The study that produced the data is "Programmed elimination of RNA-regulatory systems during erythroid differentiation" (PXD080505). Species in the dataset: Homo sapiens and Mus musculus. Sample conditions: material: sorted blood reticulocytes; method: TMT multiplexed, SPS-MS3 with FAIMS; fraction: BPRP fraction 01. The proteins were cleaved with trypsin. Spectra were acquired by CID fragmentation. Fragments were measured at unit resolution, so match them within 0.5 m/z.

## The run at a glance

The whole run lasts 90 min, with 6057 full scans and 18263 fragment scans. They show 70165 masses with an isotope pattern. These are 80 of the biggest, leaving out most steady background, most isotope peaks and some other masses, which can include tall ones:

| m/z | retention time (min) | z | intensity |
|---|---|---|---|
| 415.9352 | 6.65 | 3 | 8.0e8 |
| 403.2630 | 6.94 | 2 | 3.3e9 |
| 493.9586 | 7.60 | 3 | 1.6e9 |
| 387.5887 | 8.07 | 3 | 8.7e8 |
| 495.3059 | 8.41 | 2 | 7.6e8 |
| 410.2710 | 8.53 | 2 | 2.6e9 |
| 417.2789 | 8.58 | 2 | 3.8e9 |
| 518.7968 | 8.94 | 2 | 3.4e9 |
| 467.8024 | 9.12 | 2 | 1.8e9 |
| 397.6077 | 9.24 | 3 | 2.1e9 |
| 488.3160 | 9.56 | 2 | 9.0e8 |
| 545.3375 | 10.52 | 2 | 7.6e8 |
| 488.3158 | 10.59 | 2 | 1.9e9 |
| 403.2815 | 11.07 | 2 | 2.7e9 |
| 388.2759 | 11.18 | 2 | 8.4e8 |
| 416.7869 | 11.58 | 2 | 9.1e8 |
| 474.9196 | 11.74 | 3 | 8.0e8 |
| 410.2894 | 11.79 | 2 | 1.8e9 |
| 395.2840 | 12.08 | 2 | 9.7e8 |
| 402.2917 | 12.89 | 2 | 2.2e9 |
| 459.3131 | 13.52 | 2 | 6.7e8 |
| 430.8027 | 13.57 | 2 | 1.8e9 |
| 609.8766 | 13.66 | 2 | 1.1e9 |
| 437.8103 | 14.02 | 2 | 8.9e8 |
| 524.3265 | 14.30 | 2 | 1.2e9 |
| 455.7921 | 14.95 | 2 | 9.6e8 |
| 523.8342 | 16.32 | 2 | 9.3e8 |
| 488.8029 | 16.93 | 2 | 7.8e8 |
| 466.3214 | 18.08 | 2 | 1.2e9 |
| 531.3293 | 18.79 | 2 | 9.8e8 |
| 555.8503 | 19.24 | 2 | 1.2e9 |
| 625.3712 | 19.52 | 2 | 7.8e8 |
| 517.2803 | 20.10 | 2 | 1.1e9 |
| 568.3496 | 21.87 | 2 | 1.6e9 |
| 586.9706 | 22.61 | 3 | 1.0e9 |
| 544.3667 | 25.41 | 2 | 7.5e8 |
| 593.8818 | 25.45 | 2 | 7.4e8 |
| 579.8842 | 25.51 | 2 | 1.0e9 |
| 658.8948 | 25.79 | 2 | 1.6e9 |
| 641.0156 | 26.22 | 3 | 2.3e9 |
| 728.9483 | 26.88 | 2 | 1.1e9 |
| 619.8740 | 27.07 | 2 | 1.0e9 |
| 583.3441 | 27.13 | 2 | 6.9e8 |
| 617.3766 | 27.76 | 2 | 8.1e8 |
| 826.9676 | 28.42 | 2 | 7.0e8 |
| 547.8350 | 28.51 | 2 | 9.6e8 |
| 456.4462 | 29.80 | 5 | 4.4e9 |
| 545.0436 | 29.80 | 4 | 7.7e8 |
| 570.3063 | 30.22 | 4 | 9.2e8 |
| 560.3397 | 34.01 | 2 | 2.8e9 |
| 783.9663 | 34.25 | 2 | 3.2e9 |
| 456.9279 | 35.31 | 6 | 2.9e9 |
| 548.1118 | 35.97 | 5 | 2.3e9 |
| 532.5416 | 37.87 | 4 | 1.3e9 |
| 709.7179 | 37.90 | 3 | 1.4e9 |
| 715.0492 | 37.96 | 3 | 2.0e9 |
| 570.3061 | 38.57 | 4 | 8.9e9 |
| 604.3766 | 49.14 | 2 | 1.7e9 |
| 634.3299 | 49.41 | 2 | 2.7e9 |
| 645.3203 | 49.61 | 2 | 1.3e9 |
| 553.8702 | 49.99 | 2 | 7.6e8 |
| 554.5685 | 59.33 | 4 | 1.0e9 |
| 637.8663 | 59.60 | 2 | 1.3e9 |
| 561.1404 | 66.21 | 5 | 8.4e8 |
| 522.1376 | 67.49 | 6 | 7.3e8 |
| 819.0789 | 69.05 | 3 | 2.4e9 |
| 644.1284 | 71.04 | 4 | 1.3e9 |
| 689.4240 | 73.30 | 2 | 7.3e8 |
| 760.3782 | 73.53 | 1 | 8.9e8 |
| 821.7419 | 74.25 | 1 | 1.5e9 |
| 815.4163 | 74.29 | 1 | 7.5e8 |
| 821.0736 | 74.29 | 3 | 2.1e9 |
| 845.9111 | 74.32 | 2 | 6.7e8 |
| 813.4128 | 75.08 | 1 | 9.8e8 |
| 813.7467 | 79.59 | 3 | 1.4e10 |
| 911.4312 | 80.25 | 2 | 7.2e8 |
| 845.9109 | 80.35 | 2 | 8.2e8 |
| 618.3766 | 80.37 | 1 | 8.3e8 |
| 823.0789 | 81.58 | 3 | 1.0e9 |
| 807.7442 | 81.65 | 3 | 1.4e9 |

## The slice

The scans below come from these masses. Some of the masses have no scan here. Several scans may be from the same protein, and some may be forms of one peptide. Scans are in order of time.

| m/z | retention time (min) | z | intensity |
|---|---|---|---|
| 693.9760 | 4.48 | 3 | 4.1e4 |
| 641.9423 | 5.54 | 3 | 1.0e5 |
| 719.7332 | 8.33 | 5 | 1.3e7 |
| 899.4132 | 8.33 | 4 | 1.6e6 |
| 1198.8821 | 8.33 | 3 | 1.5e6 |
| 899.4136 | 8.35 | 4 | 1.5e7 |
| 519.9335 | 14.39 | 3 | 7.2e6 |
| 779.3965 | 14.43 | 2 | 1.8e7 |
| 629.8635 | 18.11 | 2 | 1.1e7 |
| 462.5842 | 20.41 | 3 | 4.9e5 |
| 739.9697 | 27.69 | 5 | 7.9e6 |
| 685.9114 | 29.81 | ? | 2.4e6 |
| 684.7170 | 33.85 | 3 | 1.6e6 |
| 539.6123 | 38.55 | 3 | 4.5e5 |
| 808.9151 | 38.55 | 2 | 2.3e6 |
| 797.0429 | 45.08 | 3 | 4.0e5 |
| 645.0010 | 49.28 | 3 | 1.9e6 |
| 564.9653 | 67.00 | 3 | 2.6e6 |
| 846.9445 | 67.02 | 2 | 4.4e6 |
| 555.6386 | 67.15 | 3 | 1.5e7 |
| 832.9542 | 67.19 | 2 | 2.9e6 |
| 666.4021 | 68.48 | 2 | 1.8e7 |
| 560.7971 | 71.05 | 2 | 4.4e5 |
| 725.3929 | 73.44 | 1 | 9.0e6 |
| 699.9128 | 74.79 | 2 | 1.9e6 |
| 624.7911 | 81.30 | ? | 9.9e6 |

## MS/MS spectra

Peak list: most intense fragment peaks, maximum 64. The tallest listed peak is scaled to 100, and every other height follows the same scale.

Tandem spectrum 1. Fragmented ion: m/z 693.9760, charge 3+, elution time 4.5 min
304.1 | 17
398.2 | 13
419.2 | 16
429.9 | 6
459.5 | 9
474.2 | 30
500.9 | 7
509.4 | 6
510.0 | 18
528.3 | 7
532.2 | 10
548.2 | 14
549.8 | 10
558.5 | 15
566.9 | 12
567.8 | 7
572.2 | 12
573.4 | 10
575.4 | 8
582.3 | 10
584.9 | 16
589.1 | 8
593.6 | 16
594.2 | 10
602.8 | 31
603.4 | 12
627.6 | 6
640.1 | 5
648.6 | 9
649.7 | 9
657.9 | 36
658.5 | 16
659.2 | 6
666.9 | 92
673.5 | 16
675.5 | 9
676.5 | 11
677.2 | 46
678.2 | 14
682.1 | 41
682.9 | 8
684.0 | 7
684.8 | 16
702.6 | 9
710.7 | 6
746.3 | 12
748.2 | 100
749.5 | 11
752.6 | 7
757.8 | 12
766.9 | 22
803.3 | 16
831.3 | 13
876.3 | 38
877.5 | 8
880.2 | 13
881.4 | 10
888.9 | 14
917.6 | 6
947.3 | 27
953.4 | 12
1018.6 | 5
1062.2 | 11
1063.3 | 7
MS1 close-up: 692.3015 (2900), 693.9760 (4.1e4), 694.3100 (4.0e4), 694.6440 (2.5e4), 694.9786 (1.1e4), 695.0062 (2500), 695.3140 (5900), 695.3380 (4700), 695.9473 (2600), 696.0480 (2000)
Peak assignments:
* 304.1 = y2
* 398.2 = b3
* 419.2 = y3
* 474.2 = y8^2
* 510.0 = b10^2
* 548.2 = y4
* 572.2 = b5
* 582.3 = y10^2
* 602.8 = b12^2
* 657.9 = b13-H2O^2
* 666.9 = b13^2
* 677.2 = y5
* 678.2 = y5 13C
* 746.3 = b7
* 748.2 = y6
* 757.8 = b15-H2O^2
* 766.9 = b15^2
* 803.3 = b8
* 831.3 = b16^2
* 876.3 = y7
* 888.9 = b17^2
* 947.3 = y8
* 953.4 = b18^2 or y18-H2O^2
* 1018.6 = b10
* 1062.2 = y9
* 1063.3 = y9 13C
Hits:
- RQLSSSSGNTDAQAEEDER: very high, 99%

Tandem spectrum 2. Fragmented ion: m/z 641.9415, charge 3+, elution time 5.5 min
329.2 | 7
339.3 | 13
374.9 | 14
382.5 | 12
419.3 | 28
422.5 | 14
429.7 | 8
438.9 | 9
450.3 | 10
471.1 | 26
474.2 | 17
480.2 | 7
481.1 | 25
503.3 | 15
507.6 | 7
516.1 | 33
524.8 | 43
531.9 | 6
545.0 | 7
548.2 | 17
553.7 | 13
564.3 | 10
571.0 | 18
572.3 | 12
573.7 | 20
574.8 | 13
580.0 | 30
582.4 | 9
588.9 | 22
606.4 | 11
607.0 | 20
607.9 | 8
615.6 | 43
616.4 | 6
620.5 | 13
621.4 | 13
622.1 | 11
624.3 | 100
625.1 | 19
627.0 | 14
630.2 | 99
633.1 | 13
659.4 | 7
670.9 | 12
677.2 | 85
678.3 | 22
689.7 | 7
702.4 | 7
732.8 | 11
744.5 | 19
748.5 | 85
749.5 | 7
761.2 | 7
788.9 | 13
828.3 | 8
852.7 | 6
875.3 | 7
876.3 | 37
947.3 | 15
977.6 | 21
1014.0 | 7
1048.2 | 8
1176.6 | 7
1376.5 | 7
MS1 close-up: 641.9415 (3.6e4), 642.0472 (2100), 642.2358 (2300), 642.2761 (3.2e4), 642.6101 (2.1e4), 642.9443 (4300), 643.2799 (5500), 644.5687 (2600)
Against scan 1, the neutral mass is about 156.10 Da lighter. Shared peaks include that scan's y3, y4, y5, y6, y7, y8, y8^2 and y10^2. Shifted by that mass, divided by the ion's charge: that scan's b12^2 to 524.8 (b11^2 here), b13^2 to 588.9 (b12^2 here).
Peak assignments:
* 329.2 = b3
* 339.3 = y5^2
* 374.9 = y6^2
* 419.3 = y3
* 438.9 = y7^2
* 474.2 = y8^2
* 480.2 = b10-H2O^2
* 503.3 = b5
* 516.1 = b11-H2O^2
* 524.8 = b11^2
* 531.9 = y9^2
* 548.2 = y4
* 572.3 = b6-H2O
* 580.0 = b12-H2O^2
* 582.4 = y10^2
* 588.9 = b12^2
* 615.6 = b13-H2O^2
* 624.3 = b13^2
* 677.2 = y5
* 678.3 = y5 13C
* 702.4 = y13-H2O^2
* 744.5 = b15-H2O^2 or b8-NH3
* 748.5 = y6
* 749.5 = y6 13C
* 761.2 = b8
* 875.3 = b17^2
* 876.3 = y7
* 947.3 = y8
* 977.6 = b10
* 1176.6 = b12
* 1376.5 = b14
Hits:
- QLSSSSGNTDAQAEEDER: very high, 99%

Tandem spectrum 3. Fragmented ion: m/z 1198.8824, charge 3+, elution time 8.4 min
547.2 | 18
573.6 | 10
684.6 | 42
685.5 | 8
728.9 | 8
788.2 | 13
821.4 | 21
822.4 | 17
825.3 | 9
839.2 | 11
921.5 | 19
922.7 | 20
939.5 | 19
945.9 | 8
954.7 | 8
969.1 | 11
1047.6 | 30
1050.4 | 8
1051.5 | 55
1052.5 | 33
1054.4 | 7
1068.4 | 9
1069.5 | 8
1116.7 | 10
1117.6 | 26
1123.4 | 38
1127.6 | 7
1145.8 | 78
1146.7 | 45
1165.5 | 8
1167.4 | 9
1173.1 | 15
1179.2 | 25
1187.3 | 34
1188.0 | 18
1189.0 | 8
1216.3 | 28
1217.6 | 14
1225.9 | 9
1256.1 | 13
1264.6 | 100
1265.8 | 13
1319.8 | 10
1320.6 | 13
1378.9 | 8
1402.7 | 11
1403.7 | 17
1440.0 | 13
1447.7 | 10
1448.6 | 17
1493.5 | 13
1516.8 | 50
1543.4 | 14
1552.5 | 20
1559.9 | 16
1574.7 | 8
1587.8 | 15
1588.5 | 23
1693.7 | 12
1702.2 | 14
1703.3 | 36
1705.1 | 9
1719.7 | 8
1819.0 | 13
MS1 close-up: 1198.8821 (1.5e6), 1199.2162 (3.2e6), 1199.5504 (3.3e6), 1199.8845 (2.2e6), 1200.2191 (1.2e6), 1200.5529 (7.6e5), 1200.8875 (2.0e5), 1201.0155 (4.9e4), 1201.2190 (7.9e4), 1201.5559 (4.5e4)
Peak assignments:
* 547.2 = y5
* 573.6 = y10^2
* 684.6 = y6
* 685.5 = y6 13C
* 788.2 = y15^2
* 821.4 = y7
* 921.5 = b8-H2O
* 939.5 = b8
* 945.9 = y18^2
* 1050.4 = b9-H2O
* 1051.5 = b9-NH3
* 1052.5 = b9-NH3 13C
* 1068.4 = b9
* 1116.7 = b21-H2O^2 or y31-H2O^3
* 1127.6 = y10-H2O
* 1145.8 = y10
* 1146.7 = y10 13C
* 1165.5 = b10
* 1187.3 = y22^2
* 1225.9 = b23^2
* 1319.8 = y25-H2O^2 or b12
* 1378.9 = b26-H2O^2
* 1402.7 = y13
* 1447.7 = b13
* 1574.7 = y15
Hits:
- QTPERPTEEPGPQEEEGETAGEAPQVHHAATER: high, 90%

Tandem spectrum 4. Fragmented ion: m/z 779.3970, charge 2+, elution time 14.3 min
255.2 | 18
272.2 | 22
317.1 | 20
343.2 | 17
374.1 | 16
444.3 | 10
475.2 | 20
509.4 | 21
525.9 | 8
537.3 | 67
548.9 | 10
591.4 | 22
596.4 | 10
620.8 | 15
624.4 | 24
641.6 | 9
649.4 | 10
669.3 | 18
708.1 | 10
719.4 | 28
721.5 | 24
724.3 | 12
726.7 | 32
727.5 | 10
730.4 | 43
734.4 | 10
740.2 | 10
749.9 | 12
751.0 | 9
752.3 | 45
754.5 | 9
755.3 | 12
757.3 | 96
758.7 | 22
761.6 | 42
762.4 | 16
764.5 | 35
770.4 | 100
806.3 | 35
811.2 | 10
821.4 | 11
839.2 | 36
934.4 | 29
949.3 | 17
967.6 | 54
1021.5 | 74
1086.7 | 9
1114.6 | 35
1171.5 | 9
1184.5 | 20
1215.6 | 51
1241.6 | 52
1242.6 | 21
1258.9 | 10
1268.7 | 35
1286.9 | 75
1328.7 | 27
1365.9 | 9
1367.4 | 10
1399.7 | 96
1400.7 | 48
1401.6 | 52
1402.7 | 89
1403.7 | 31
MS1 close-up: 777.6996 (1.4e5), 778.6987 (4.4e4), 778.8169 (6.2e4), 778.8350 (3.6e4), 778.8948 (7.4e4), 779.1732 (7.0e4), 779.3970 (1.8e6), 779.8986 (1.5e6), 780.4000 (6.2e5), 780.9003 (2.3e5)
Peak assignments:
* 255.2 = y2-NH3
* 272.2 = y2
* 317.1 = b1
* 343.2 = y3
* 374.1 = b2
* 444.3 = y4
* 509.4 = a3
* 537.3 = b3
* 591.4 = y5
* 596.4 = a4
* 624.4 = b4
* 719.4 = y6
* 734.4 = b5-H2O
* 752.3 = b5
* 770.4 = precursor-H2O^2
* 806.3 = y7
* 821.4 = b6-H2O
* 934.4 = y8
* 967.6 = b7
* 1021.5 = y9
* 1114.6 = b8
* 1184.5 = y10
* 1215.6 = b9
* 1241.6 = y11
* 1242.6 = y11 13C
Hits:
- (+229.16)-SGYSQSQFTAPR: very high, 99%

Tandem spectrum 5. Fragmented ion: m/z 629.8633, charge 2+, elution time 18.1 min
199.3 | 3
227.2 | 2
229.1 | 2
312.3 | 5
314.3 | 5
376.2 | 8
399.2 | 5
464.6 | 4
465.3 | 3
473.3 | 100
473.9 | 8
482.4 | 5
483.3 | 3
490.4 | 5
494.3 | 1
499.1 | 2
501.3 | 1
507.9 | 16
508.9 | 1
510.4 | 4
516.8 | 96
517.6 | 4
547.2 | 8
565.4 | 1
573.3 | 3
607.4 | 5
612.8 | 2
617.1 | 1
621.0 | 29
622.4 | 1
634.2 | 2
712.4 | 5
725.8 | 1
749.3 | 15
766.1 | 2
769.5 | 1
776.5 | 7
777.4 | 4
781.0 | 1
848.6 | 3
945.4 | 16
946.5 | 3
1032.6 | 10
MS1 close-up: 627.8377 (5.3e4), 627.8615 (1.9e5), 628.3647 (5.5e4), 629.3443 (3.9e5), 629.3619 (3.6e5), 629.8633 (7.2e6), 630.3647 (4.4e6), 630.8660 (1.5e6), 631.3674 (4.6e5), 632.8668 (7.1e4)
Peak assignments:
* 199.3 = a2
* 227.2 = b2
* 314.3 = b3
* 376.2 = y1
* 473.3 = y7^2
* 482.4 = a5
* 490.4 = y2
* 507.9 = y8-H2O^2
* 510.4 = b5
* 516.8 = y8^2
* 547.2 = y3
* 573.3 = y9^2
* 607.4 = b6-H2O
* 621.0 = precursor-H2O^2
* 634.2 = y4
* 712.4 = b7
* 749.3 = y5
* 848.6 = y6
* 945.4 = y7
* 946.5 = y7 13C
* 1032.6 = y8
Hits:
- ILSPVDSGNK(+229.16): very high, 99%

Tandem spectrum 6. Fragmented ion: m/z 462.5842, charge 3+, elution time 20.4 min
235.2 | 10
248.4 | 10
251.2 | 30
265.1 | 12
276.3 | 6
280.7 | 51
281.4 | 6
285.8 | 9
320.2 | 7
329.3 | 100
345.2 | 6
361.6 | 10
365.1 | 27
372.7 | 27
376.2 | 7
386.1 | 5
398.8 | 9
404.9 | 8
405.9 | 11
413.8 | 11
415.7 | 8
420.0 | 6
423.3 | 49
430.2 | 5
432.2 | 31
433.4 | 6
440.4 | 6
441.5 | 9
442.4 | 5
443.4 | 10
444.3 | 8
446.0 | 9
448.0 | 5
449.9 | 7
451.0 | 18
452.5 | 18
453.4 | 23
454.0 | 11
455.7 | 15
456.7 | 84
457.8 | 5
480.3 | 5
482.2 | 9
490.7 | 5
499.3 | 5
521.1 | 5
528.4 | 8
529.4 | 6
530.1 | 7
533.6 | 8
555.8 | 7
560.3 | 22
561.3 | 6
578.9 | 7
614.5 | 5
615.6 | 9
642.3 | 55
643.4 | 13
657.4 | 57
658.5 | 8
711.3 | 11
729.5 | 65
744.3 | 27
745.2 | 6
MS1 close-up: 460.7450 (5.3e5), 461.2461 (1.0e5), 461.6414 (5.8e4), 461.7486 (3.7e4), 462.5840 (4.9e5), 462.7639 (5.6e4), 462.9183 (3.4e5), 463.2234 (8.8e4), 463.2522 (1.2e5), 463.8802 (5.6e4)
Peak assignments:
* 276.3 = y2
* 329.3 = y5^2
* 345.2 = b1
* 365.1 = b5^2
* 372.7 = y6^2
* 404.9 = b6-H2O^2
* 413.8 = b6^2
* 423.3 = y3
* 432.2 = b2
* 433.4 = b2 13C
* 456.7 = precursor-H2O^3
* 482.2 = b7^2
* 555.8 = b8^2
* 560.3 = y4
* 561.3 = y4 13C
* 642.3 = b4
* 643.4 = b4 13C
* 657.4 = y5
* 658.5 = y5 13C
* 729.5 = b5
* 744.3 = y6
* 745.2 = y6 13C
Hits:
- (+229.16)-DSPISPHFTR: very high, 99%

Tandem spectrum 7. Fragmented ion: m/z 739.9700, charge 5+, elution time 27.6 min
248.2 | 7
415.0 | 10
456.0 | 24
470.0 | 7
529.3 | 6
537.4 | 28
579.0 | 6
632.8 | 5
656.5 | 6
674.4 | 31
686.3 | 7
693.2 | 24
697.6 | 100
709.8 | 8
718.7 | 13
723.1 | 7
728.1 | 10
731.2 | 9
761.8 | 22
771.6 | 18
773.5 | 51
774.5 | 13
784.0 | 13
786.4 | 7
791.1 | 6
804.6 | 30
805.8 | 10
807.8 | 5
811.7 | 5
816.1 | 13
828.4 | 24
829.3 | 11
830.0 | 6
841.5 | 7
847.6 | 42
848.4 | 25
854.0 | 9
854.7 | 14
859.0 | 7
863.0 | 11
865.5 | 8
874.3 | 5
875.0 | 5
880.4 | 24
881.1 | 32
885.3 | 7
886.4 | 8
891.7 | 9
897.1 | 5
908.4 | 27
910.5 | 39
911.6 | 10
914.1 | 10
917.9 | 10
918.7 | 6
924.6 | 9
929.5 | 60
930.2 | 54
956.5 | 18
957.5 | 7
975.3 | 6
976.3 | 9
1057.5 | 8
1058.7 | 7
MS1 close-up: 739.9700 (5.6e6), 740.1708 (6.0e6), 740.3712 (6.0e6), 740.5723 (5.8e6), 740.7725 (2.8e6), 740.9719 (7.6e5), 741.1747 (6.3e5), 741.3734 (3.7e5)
Peak assignments: no assignments
Hits: unassigned

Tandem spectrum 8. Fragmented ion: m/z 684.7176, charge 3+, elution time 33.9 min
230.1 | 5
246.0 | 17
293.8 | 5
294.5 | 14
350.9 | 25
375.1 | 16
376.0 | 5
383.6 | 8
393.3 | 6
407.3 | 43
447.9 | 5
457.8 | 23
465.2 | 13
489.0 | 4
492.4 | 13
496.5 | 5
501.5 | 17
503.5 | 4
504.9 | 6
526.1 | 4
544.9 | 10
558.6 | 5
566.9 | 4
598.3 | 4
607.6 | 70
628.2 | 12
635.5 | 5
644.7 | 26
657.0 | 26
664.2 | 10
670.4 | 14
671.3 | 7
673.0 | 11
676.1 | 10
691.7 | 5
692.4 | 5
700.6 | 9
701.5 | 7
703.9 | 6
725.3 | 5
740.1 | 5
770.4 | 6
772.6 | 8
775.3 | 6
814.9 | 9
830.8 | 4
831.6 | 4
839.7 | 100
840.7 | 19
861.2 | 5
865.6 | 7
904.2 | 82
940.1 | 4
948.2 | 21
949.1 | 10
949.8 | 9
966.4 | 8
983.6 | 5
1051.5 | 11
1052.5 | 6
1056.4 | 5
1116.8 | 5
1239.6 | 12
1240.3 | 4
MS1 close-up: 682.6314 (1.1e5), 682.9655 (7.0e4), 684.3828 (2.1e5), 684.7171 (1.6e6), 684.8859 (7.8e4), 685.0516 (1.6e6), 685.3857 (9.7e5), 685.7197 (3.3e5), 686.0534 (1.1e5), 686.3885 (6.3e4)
Peak assignments:
* 246.0 = y2
* 294.5 = b1^2
* 350.9 = b2^2
* 375.1 = y3
* 376.0 = y3 13C
* 407.3 = b3^2
* 457.8 = b4^2
* 501.5 = b5^2
* 607.6 = b7^2
* 657.0 = b8^2
* 700.6 = b2 or b9^2
* 839.7 = b11^2
* 904.2 = b12^2
* 983.6 = b5-H2O
* 1051.5 = y9
* 1052.5 = y9 13C
* 1239.6 = y11
Hits:
- (+229.16)-K(+229.16)LLTSPDVSYDEAR: very high, 99%

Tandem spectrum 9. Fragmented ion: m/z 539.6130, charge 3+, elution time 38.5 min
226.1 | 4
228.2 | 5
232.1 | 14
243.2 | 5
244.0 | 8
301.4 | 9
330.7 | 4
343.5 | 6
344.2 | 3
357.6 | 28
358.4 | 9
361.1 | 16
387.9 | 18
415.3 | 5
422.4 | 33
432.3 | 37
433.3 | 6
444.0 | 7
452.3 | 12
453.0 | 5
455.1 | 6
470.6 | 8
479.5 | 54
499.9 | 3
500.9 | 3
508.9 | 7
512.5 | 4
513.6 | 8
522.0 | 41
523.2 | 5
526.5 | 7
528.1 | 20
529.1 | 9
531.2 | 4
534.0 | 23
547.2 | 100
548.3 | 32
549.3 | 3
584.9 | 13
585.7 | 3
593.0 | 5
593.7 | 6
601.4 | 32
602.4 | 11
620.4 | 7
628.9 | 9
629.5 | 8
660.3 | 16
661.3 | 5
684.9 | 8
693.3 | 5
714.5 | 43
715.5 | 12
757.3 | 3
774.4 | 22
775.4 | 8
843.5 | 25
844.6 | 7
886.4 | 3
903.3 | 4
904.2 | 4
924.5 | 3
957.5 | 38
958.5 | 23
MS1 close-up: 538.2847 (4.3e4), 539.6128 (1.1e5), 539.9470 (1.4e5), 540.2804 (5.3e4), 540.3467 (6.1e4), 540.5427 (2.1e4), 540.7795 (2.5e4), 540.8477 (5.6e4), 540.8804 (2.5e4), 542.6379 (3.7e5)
Peak assignments:
* 232.1 = y2
* 301.4 = b3^2
* 330.7 = y6^2
* 361.1 = y3
* 387.9 = y7^2
* 415.3 = b2
* 422.4 = b5^2
* 432.3 = y4
* 433.3 = y4 13C
* 452.3 = y8^2
* 479.5 = b6^2
* 508.9 = y9^2
* 547.2 = y5
* 548.3 = y5 13C
* 601.4 = b3 or y10^2
* 628.9 = b9^2
* 660.3 = y6
* 661.3 = y6 13C
* 693.3 = b10^2
* 714.5 = b4
* 715.5 = b4 13C
* 757.3 = y7-NH3
* 774.4 = y7
* 775.4 = y7 13C
* 843.5 = b5
* 844.6 = b5 13C
* 886.4 = y8-NH3
* 957.5 = b6
* 958.5 = b6 13C
Hits:
- (+229.16)-QGWLENIDAEGR: very high, 99%

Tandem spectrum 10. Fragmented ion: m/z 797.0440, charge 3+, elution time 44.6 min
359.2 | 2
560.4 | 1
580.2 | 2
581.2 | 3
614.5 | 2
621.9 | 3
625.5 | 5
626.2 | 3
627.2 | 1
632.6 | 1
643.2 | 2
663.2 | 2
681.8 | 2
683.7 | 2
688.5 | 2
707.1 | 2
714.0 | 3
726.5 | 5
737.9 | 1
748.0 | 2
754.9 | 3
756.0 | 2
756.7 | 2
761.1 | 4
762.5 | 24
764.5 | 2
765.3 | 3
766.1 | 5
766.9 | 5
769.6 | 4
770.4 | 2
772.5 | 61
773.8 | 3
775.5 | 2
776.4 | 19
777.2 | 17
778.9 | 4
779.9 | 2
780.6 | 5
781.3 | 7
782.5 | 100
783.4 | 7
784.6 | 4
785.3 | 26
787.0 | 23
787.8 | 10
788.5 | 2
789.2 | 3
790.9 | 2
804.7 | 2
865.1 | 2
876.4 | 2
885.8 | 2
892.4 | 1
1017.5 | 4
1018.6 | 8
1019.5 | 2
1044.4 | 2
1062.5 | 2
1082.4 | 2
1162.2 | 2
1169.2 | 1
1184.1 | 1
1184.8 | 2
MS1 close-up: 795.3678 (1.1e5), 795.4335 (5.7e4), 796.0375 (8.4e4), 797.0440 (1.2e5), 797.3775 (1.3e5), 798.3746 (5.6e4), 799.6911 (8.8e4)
Peak assignments: no assignments
Hits: unknown

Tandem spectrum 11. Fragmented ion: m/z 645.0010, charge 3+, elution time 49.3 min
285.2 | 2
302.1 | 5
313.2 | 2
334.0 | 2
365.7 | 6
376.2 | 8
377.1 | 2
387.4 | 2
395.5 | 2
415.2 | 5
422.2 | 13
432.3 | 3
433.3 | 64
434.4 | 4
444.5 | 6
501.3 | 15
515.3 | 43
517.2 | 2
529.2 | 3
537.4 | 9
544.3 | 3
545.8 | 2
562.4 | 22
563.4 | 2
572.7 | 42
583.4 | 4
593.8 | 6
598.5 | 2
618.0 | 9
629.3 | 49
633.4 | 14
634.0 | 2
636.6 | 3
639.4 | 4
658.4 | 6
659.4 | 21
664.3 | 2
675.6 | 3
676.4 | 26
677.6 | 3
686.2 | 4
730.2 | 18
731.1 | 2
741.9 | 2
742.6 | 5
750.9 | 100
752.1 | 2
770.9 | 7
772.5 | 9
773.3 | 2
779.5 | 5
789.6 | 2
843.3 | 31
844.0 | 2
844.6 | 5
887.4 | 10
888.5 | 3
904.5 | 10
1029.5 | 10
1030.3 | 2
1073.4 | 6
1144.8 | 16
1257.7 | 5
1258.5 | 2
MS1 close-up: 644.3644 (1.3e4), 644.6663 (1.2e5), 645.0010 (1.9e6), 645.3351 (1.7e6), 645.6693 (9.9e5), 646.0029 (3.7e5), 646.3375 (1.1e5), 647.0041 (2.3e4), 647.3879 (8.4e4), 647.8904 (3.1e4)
Peak assignments:
* 376.2 = y1
* 377.1 = y1 13C
* 422.2 = b6^2
* 433.3 = y2
* 434.4 = y2 13C
* 515.3 = b7^2
* 544.3 = y3-H2O
* 562.4 = y3
* 563.4 = y3 13C
* 572.7 = b8^2
* 583.4 = b4
* 629.3 = b9^2
* 658.4 = y4-H2O
* 659.4 = y4-NH3
* 676.4 = y4
* 677.6 = y4 13C
* 741.9 = b11-H2O^2
* 750.9 = b11^2
* 772.5 = y5-NH3
* 773.3 = y5-NH3 13C
* 779.5 = b12^2
* 843.3 = b6
* 904.5 = y6
* 1029.5 = b7
* 1030.3 = b7 13C
* 1257.7 = b9
* 1258.5 = b9 13C
Hits:
- (+229.16)-D(-18.01)GQAM(+15.99)LWDLNEGK(+229.16): high, 85%

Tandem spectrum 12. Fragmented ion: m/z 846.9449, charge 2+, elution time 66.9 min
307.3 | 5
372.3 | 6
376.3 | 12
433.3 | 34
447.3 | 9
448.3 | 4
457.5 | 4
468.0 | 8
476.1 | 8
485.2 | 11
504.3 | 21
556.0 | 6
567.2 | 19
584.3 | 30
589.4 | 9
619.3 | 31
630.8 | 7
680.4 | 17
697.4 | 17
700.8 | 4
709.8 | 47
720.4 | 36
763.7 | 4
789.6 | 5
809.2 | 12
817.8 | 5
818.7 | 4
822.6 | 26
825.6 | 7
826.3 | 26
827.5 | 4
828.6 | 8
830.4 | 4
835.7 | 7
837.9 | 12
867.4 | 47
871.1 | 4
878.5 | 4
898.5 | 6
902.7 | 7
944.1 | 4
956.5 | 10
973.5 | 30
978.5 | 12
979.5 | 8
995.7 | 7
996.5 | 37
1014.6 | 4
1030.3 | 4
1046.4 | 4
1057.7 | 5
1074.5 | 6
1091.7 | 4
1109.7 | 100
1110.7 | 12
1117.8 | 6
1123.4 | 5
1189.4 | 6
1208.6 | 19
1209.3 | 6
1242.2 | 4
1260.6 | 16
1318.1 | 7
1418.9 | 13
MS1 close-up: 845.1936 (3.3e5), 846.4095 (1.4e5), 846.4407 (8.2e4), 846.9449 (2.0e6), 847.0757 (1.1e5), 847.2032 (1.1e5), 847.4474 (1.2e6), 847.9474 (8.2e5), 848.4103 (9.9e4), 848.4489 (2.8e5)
Peak assignments:
* 376.3 = y1
* 433.3 = y2
* 485.2 = b4
* 504.3 = y3
* 567.2 = b5-NH3
* 584.3 = b5
* 619.3 = y4
* 680.4 = b6-NH3
* 697.4 = b6
* 709.8 = y11^2
* 720.4 = y5
* 826.3 = b7
* 837.9 = precursor-H2O^2
* 867.4 = y6
* 956.5 = b8-NH3
* 973.5 = b8
* 978.5 = y7-H2O
* 996.5 = y7
* 1074.5 = b9
* 1091.7 = y8-H2O
* 1109.7 = y8
* 1110.7 = y8 13C
* 1189.4 = b10
* 1208.6 = y9
* 1260.6 = b11
* 1418.9 = y11
Hits:
- C(+57.02)NPLVLEFTDAGK(+229.16): very high, 99%

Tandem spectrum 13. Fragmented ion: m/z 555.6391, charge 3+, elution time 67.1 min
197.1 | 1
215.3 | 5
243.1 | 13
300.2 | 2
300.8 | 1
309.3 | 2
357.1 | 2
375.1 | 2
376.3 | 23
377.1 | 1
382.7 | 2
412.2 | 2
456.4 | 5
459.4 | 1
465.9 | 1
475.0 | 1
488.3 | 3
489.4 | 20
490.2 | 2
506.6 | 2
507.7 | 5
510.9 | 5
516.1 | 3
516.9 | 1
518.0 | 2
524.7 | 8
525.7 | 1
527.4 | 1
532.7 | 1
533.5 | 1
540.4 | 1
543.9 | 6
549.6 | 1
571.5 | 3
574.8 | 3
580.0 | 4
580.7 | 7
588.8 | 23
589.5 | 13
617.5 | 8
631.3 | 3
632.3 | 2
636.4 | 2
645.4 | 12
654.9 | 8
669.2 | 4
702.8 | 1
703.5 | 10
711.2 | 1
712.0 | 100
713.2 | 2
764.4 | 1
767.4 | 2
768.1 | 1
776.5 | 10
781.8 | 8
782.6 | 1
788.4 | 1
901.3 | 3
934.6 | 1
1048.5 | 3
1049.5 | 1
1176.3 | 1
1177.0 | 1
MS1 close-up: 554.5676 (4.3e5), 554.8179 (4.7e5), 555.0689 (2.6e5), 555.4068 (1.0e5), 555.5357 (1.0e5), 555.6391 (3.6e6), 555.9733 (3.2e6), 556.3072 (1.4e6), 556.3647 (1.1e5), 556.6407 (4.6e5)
Peak assignments:
* 215.3 = a2
* 243.1 = b2
* 376.3 = y1
* 377.1 = y1 13C
* 382.7 = y4^2
* 488.3 = b4
* 489.4 = y2
* 490.2 = y2 13C
* 518.0 = y10^3
* 524.7 = b8^2
* 588.8 = b9^2
* 589.5 = y7^2
* 617.5 = y3
* 636.4 = b10-H2O^2
* 645.4 = b10^2
* 654.9 = y8^2
* 712.0 = y9^2
* 767.4 = y10-H2O^2
* 776.5 = y10^2
* 788.4 = b6
* 901.3 = b7
* 1048.5 = b8
* 1049.5 = b8 13C
Hits:
- LENMYHLFQLK(+229.16): very high, 99%

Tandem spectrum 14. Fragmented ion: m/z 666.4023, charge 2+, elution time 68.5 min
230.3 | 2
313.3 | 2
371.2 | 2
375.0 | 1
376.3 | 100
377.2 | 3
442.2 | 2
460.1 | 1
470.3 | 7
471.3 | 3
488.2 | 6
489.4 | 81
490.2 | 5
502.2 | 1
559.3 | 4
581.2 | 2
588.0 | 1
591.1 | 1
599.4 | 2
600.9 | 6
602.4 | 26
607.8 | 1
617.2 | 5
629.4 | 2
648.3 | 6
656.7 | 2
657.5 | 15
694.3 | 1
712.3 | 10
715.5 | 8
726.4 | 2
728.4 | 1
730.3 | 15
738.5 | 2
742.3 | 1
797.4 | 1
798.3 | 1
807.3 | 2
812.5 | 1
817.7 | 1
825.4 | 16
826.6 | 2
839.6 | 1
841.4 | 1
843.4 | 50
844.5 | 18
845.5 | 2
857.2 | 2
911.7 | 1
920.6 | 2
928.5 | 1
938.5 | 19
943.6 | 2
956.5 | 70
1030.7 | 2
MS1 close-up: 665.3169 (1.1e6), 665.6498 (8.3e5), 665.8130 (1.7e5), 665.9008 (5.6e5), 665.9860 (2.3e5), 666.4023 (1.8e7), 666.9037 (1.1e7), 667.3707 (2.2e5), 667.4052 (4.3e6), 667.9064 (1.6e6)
Peak assignments:
* 371.2 = b4-H2O
* 376.3 = y1
* 377.2 = y1 13C
* 470.3 = b5-H2O
* 488.2 = b5
* 489.4 = y2
* 559.3 = y8^2
* 599.4 = b6-H2O
* 602.4 = y3
* 617.2 = b6
* 657.5 = precursor-H2O^2
* 712.3 = b7-H2O
* 715.5 = y4
* 730.3 = b7
* 825.4 = b8-H2O
* 843.4 = b8
* 844.5 = y5
* 845.5 = y5 13C
* 938.5 = b9-H2O
* 943.6 = y6
* 956.5 = b9
* 1030.7 = y7
Hits:
- DVSSVELLLK(+229.16): very high, 99%

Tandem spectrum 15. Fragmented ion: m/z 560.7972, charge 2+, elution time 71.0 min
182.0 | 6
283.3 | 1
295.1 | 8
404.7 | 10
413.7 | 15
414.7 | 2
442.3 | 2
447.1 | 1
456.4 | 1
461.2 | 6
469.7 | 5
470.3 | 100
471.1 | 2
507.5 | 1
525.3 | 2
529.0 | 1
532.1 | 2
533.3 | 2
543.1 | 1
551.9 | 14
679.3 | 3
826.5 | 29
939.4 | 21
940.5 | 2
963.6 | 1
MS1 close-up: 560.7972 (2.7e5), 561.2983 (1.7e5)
Peak assignments:
* 182.0 = y1
* 295.1 = y2
* 525.3 = y4-H2O
* 551.9 = precursor-H2O^2
* 679.3 = b5
* 826.5 = b6
* 939.4 = b7
* 940.5 = b7 13C
Hits:
- (+229.16)-GSFGTFLY: very high, 99%

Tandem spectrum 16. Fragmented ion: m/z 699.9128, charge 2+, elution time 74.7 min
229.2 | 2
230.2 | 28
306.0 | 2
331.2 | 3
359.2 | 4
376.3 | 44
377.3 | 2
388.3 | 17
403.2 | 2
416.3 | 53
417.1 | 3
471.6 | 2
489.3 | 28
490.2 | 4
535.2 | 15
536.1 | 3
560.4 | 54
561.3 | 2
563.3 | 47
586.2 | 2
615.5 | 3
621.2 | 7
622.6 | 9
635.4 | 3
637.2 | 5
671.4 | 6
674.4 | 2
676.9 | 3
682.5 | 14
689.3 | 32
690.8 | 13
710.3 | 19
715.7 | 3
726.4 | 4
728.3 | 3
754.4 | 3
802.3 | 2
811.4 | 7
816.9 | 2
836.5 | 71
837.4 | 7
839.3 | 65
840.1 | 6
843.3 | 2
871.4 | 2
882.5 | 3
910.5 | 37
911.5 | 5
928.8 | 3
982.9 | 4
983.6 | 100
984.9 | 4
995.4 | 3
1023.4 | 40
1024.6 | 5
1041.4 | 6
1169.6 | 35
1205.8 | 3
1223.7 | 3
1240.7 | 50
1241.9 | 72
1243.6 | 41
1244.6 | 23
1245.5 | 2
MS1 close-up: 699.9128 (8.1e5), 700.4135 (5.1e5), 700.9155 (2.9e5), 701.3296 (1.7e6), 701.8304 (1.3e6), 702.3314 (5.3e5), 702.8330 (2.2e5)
Peak assignments:
* 359.2 = y1-NH3
* 376.3 = y1
* 377.3 = y1 13C
* 388.3 = a1
* 416.3 = b1
* 489.3 = y2
* 490.2 = y2 13C
* 535.2 = a2
* 560.4 = y3
* 561.3 = y3 13C
* 563.3 = b2
* 671.4 = y4-H2O
* 682.5 = a3
* 689.3 = y4
* 690.8 = precursor-H2O^2
* 710.3 = b3
* 811.4 = a4
* 836.5 = y5
* 837.4 = y5 13C
* 839.3 = b4
* 882.5 = a5
* 910.5 = b5
* 911.5 = b5 13C
* 983.6 = y6
* 1023.4 = b6
Hits:
- (+229.16)-WFFEALK(+229.16): very high, 99%

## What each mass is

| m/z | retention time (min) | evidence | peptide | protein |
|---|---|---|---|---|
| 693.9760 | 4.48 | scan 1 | RQLSSSSGNTDAQAEEDER | Clip1 |
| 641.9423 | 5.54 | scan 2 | QLSSSSGNTDAQAEEDER | Clip1 |
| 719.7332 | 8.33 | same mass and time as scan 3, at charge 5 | QTPERPTEEPGPQEEEGETAGEAPQVHHAATER | Sptb |
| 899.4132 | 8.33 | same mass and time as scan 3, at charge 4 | QTPERPTEEPGPQEEEGETAGEAPQVHHAATER | Sptb |
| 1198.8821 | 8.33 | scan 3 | QTPERPTEEPGPQEEEGETAGEAPQVHHAATER | Sptb |
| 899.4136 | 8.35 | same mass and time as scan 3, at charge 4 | QTPERPTEEPGPQEEEGETAGEAPQVHHAATER | Sptb |
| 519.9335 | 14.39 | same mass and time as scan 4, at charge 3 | (+229.16)-SGYSQSQFTAPR | Caprin1 |
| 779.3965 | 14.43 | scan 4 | (+229.16)-SGYSQSQFTAPR | Caprin1 |
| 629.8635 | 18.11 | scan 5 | ILSPVDSGNK(+229.16) | Sptb |
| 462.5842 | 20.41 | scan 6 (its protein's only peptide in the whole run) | (+229.16)-DSPISPHFTR | Lrba (rests on one peptide) |
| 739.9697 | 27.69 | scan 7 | unassigned | - |
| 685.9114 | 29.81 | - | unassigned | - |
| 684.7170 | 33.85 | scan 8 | (+229.16)-K(+229.16)LLTSPDVSYDEAR | Sptb |
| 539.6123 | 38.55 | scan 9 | (+229.16)-QGWLENIDAEGR | Sptb |
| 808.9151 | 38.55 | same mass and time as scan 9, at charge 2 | (+229.16)-QGWLENIDAEGR | Sptb |
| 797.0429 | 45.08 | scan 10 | unassigned | - |
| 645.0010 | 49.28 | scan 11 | (+229.16)-D(-18.01)GQAM(+15.99)LWDLNEGK(+229.16) | Rack1 |
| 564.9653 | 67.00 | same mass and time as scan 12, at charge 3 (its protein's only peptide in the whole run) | C(+57.02)NPLVLEFTDAGK(+229.16) | MLV-related proviral Env polyprotein (P10404) (rests on one peptide) |
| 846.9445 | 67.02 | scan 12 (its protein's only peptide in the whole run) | C(+57.02)NPLVLEFTDAGK(+229.16) | MLV-related proviral Env polyprotein (P10404) (rests on one peptide) |
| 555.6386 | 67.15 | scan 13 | LENMYHLFQLK(+229.16) | Sptb |
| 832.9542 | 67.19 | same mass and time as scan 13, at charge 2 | LENMYHLFQLK(+229.16) | Sptb |
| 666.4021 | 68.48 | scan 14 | DVSSVELLLK(+229.16) | Sptb |
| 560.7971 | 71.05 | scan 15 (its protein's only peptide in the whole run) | (+229.16)-GSFGTFLY | Shcbp1 (rests on one peptide) |
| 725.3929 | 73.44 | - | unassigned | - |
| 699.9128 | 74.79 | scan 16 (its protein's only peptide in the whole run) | (+229.16)-WFFEALK(+229.16) | Tlcd4 (rests on one peptide) |
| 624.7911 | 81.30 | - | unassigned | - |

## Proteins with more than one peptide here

- Scans 1 and 2: 2 peptides of CAP-Gly domain-containing linker protein 1 (Clip1, Q922J3). These scans cover residues 1252-1270 of its 1391 residues.
- Scans 3, 5, 8, 9, 13 and 14: 6 peptides of Spectrin beta chain, erythrocytic (Sptb, P15508). These scans cover residues 1216-1225, 1285-1298, 1318-1329, 1678-1688, 1925-1934 and 2071-2103 of its 2128 residues.